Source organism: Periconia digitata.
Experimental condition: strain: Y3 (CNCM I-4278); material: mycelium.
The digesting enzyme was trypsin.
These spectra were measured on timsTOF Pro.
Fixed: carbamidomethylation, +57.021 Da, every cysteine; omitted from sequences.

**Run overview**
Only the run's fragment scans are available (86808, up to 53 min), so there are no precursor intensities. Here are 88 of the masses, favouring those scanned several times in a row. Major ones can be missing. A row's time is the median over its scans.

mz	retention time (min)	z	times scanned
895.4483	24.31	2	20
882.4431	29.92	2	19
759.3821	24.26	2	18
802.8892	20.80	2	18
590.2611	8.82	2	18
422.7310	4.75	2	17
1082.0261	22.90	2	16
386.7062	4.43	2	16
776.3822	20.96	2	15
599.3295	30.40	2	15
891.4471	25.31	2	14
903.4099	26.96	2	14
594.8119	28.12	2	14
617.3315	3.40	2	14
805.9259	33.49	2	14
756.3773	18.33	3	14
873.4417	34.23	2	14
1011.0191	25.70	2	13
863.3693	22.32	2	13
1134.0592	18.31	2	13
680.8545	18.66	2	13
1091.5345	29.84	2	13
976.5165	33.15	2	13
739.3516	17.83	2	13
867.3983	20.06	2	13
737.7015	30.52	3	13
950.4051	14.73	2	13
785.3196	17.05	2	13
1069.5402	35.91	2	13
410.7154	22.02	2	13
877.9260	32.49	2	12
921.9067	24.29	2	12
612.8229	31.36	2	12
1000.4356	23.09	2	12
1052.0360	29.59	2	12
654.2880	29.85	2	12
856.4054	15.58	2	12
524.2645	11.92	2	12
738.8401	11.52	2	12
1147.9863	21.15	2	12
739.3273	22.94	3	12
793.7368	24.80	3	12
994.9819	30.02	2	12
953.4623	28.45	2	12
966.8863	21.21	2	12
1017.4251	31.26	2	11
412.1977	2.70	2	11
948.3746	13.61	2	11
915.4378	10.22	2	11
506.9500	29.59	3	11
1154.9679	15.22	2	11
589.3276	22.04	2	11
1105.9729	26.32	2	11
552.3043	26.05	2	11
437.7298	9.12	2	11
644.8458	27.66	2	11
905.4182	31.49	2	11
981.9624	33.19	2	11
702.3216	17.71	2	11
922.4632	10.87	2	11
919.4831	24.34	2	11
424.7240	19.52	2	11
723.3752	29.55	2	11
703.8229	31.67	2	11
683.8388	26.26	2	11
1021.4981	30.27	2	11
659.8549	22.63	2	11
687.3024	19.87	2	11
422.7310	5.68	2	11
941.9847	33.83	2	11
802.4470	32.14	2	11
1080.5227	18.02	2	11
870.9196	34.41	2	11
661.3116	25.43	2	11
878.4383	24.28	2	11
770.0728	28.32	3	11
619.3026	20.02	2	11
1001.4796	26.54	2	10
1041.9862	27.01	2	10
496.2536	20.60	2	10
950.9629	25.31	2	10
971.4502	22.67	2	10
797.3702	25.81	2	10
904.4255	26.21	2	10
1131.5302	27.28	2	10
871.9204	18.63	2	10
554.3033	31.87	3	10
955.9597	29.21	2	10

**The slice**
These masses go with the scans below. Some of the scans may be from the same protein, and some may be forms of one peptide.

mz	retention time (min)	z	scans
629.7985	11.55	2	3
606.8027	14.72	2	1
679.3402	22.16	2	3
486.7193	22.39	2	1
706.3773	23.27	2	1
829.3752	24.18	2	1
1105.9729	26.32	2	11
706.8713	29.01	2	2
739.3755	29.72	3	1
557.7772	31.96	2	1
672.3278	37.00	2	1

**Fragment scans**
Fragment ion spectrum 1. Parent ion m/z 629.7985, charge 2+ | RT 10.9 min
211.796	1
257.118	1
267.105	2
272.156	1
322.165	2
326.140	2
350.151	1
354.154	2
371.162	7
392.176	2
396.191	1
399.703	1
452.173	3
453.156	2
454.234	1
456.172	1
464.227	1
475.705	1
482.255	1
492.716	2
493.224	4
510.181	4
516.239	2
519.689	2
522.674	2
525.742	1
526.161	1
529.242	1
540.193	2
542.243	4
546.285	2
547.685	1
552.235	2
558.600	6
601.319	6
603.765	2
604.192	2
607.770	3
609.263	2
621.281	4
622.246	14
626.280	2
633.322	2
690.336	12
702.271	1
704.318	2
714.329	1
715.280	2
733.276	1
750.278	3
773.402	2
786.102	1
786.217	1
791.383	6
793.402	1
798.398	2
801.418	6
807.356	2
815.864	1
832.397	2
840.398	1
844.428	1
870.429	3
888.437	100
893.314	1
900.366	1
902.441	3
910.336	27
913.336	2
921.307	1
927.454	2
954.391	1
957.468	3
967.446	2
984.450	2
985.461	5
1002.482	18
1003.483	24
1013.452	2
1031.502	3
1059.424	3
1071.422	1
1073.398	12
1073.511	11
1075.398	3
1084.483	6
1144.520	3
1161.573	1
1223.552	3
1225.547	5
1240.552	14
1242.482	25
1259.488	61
Peak assignments:
m/z 546.285: y4
m/z 633.322: y5 +S
m/z 690.336: y6 +G
m/z 791.383: y7 +T
m/z 396.191: y7++
m/z 888.437: y8 +P
m/z 1002.482: y9 +N
m/z 1073.511: y10 +A
m/z 257.118: b3 +NAA
m/z 371.162: b4 +N
m/z 626.280: b7 +PTG
m/z 1084.483: b11
m/z 870.429: y8-H2O
m/z 985.461: y9-NH3
m/z 493.224: y9-NH3++
m/z 552.235: b6-NH3
m/z 609.263: b7-NH3
m/z 621.281: parent-NH3++
Proposed peptide: NAANPTGSEELR, probability 99%

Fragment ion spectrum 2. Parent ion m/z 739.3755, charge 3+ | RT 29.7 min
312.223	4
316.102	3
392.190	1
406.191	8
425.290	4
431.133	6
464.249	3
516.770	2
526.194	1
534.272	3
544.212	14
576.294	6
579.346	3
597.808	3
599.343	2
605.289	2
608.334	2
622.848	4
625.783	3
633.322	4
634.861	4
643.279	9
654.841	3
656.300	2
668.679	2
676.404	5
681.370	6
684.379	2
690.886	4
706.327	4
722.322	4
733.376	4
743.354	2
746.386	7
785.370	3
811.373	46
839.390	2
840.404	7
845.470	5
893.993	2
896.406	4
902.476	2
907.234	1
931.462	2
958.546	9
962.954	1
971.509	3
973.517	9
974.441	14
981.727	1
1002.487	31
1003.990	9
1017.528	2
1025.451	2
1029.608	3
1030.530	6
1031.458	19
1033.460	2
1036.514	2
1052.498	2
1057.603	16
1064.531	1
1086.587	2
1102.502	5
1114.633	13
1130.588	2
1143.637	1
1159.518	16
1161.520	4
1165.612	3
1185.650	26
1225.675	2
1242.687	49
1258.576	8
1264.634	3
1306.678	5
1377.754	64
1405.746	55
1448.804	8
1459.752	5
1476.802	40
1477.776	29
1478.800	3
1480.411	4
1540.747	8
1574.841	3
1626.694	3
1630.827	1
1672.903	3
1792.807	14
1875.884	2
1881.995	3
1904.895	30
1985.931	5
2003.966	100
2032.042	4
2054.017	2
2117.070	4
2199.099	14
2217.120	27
Peak assignments: no ion series assigned
Proposed peptide: none found

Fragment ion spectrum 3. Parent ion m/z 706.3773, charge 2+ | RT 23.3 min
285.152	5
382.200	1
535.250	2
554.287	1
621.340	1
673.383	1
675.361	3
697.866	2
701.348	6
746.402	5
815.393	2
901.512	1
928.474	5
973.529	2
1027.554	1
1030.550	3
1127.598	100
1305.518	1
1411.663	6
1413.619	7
Peak assignments:
m/z 675.361: y7
m/z 746.402: y8 +A
m/z 973.529: y11 +GGI
m/z 1030.550: y12 +G
m/z 1127.598: y13 +P
m/z 285.152: b3 +NGI
m/z 697.866: parent-NH3++
Proposed peptide: NGIPGGGIATGAEGIK, probability 90%

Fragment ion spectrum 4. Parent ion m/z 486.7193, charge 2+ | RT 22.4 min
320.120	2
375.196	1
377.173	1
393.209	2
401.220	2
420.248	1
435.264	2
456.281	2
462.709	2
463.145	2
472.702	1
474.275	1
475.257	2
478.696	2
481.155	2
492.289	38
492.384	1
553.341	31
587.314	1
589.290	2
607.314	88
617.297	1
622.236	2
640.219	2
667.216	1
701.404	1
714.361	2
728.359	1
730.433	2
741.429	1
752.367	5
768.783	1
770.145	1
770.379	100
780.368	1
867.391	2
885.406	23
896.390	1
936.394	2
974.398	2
Peak assignments:
m/z 435.264: y3 +FIR
m/z 492.289: y4 +G
m/z 607.314: y5 +D
m/z 770.379: y6 +Y
m/z 885.406: y7 +D
m/z 481.155: b4
m/z 475.257: y4-NH3
m/z 752.367: y6-H2O
m/z 377.173: y6-NH3++
m/z 867.391: y7-H2O
m/z 463.145: b4-H2O
m/z 320.120: internal DGF
Proposed peptide: SDYDGFIR, probability 99%

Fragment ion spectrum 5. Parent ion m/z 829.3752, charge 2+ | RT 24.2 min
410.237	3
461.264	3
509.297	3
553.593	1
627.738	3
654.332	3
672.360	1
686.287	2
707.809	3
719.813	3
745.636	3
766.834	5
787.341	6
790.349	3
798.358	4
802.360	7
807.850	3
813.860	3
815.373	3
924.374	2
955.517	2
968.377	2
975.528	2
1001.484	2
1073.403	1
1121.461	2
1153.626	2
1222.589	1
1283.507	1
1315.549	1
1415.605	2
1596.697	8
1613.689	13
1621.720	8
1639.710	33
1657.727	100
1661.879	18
Peak assignments: no ion series assigned
Proposed peptide: no reliable match

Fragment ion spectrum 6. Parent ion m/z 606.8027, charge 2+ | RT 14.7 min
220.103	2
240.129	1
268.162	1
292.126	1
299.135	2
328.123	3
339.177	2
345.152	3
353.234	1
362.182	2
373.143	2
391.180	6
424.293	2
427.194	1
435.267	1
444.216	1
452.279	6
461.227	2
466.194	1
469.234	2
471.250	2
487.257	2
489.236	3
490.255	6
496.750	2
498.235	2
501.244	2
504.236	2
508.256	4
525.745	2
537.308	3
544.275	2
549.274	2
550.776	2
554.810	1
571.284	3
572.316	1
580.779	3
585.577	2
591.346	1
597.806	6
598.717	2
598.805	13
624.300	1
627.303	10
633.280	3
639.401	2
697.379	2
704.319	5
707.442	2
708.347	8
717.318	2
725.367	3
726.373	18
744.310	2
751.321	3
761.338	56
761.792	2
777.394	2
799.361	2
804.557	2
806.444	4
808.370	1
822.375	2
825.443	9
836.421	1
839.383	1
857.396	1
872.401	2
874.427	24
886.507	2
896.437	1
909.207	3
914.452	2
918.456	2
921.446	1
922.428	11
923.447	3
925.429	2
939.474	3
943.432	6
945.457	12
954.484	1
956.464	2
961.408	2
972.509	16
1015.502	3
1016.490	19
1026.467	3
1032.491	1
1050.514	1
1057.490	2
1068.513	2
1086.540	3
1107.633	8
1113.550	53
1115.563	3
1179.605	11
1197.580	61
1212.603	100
Peak assignments:
m/z 504.236: y4
m/z 633.280: y5 +E
m/z 704.319: y6 +A
m/z 761.338: y7 +G
m/z 874.427: y8 +I
m/z 945.457: y9 +A
m/z 1016.490: y10 +A
m/z 1113.550: y11 +P
m/z 268.162: b3 +VPA
m/z 452.279: b5 +AI
m/z 744.310: y7-NH3
m/z 857.396: y8-NH3
m/z 597.806: parent-H2O++
Proposed peptide: VPAAIGAEAEER, probability 90%

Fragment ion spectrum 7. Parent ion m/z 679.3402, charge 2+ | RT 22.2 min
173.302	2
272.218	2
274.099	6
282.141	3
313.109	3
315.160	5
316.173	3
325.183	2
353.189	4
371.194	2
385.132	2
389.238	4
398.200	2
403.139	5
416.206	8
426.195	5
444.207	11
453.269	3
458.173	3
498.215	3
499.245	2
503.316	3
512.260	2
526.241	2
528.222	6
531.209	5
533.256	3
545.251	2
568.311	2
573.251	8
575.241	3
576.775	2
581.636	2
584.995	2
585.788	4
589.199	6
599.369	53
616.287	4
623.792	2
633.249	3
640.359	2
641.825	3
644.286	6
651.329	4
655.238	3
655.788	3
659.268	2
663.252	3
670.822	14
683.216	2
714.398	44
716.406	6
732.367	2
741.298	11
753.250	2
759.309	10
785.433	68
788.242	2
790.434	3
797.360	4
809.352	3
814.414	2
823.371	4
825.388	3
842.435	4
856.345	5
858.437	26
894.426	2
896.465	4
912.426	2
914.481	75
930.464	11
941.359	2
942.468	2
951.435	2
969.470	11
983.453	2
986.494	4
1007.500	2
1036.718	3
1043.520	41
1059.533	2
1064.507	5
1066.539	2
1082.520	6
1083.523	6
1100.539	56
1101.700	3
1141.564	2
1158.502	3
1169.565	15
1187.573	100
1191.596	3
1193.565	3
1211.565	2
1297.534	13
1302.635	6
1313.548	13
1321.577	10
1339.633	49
Peak assignments:
m/z 389.238: y3 +IEK
m/z 599.369: y5 +PI
m/z 714.398: y6 +D
m/z 785.433: y7 +A
m/z 914.481: y8 +E
m/z 1043.520: y9 +E
m/z 1100.539: y10 +G
m/z 1187.573: y11 +S
m/z 315.160: b4
m/z 444.207: b5 +E
m/z 573.251: b6 +E
m/z 644.286: b7 +A
m/z 759.309: b8 +D
m/z 1082.520: b11 +PII
m/z 1211.565: b12 +E
m/z 896.465: y8-H2O
m/z 1083.523: y10-NH3
m/z 1169.565: y11-H2O
m/z 641.825: y12-H2O++
m/z 426.195: b5-H2O
m/z 741.298: b8-H2O
m/z 951.435: b10-H2O
m/z 1064.507: b11-H2O
m/z 1193.565: b12-H2O
m/z 545.251: a6
m/z 616.287: a7
m/z 670.822: parent-NH3++
m/z 274.099: internal SGE
m/z 453.269: internal PIIE
Proposed peptide: GLSGEEADPIIEK, probability 99%

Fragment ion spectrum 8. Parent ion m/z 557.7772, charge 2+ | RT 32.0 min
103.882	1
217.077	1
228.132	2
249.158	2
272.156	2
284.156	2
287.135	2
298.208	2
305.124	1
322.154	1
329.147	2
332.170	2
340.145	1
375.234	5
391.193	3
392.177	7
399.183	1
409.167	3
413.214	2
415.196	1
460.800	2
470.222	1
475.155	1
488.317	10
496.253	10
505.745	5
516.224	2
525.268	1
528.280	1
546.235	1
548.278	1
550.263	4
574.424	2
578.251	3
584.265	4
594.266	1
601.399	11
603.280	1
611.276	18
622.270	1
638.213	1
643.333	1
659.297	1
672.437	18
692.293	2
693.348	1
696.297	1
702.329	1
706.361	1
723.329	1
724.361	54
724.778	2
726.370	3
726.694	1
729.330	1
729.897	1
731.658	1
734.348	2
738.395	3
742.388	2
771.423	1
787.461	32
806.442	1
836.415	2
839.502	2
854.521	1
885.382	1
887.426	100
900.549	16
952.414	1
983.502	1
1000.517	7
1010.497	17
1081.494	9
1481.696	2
Peak assignments:
m/z 496.253: y3 +WYK
m/z 611.276: y4 +D
m/z 724.361: y5 +I
m/z 887.426: y6 +Y
m/z 1000.517: y7 +L
m/z 228.132: b2 +NL
m/z 391.193: b3 +Y
m/z 706.361: y5-H2O
m/z 392.177: internal YID
m/z 415.196: internal IDW
Proposed peptide: NLYIDWYK, probability 99%

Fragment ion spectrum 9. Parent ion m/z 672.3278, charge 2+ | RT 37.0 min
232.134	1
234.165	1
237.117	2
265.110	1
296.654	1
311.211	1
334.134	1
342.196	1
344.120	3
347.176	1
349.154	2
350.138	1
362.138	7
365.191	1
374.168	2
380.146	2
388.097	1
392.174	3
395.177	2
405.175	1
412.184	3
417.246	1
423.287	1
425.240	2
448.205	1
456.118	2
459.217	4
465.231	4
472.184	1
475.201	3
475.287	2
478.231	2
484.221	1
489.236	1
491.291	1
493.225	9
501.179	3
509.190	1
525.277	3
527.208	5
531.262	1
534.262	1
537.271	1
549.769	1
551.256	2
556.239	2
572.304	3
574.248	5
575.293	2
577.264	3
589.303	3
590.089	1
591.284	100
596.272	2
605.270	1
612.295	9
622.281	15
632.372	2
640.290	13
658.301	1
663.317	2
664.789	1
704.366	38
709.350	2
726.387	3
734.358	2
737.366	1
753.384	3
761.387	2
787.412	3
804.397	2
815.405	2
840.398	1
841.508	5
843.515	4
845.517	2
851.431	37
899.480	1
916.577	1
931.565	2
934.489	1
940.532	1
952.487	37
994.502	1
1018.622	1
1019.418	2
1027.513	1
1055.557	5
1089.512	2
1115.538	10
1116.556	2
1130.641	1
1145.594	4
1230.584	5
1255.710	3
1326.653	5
Peak assignments:
m/z 232.134: y2 +GR
m/z 591.284: y5 +PFD
m/z 704.366: y6 +I
m/z 851.431: y7 +F
m/z 952.487: y8 +T
m/z 1115.538: y9 +Y
m/z 1230.584: y10 +N(deam)
m/z 392.174: b3 +LN(deam)Y
m/z 493.225: b4 +T
m/z 640.290: b5 +F
m/z 753.384: b6 +I
m/z 574.248: y5-NH3
m/z 934.489: y8-H2O
m/z 549.769: y9-NH3++
m/z 374.168: b3-H2O
m/z 622.281: b5-H2O
m/z 465.231: a4
m/z 612.295: a5
m/z 663.317: parent-H2O++
m/z 412.184: internal YTF
m/z 527.208: internal N(deam)YTF
Proposed peptide: LN(deam)YTFIPFDGR, probability 99%

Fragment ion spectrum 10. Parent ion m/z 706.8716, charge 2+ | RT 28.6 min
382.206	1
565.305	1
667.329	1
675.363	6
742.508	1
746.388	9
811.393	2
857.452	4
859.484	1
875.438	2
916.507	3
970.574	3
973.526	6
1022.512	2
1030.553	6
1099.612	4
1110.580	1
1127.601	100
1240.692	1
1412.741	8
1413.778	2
Against scan 3, the neutral mass is about 0.99 Da heavier. Recurring here: that scan's y7, y11, y12 and y13.
Peak assignments:
m/z 675.363: y7
m/z 859.484: y9 +IA
m/z 916.507: y10 +G
m/z 973.526: y11 +G
m/z 1030.553: y12 +G
m/z 1127.601: y13 +P
m/z 1240.692: y14 +I
m/z 1110.580: y13-NH3
m/z 1412.741: parent
m/z 382.206: internal PGGGI
Proposed peptide: N(deam)GIPGGGIATGAEGIK, probability 65%; else NGIPGGGIATGAEGIK as its M+1 isotope, probability 30%
The 1 Da shift has two readings: isotope or deamidation.

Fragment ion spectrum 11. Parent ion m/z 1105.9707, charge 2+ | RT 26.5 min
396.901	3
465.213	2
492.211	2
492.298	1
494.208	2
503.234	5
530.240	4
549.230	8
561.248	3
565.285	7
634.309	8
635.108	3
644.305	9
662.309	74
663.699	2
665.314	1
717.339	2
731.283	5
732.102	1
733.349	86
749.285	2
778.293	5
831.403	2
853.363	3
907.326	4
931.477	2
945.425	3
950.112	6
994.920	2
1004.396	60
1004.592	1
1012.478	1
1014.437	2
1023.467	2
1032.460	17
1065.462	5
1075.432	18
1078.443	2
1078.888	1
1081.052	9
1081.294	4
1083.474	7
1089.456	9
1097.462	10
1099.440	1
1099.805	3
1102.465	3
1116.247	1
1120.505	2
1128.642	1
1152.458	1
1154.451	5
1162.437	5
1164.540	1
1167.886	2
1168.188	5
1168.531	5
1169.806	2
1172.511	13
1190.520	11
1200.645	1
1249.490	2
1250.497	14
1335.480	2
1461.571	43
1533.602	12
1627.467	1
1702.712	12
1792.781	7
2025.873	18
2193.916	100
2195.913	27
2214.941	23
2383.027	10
Peak assignments: no ion series assigned
Proposed peptide: none found

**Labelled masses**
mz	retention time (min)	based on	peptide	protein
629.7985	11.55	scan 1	NAANPTGSEELR	Peptide hydrolase (A0A9W4UK89)
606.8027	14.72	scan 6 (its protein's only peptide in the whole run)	VPAAIGAEAEER	Serine/threonine-protein phosphatase 2A activator (A0A9W4XKY9) (rests on one peptide)
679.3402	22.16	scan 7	GLSGEEADPIIEK	Peptide hydrolase (A0A9W4UK89)
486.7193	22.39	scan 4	SDYDGFIR	Peptide hydrolase (A0A9W4UK89)
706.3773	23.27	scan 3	NGIPGGGIATGAEGIK	Peptide hydrolase (A0A9W4UK89)
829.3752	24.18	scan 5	unassigned	-
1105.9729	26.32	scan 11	unassigned	-
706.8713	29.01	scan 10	N(deam)GIPGGGIATGAEGIK (uncertain)	Peptide hydrolase (A0A9W4UK89)
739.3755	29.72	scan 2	unassigned	-
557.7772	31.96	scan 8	NLYIDWYK	Peptide hydrolase (A0A9W4UK89)
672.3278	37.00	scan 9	LN(deam)YTFIPFDGR	Peptide hydrolase (A0A9W4UK89)

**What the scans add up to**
- Scans 1, 3, 4, 7, 8, 9 and 10: 6 peptides of Peptide hydrolase (PDIGIT_LOCUS10627, A0A9W4UK89). These scans cover residues 231-243, 375-394 and 398-432 of its 513 residues.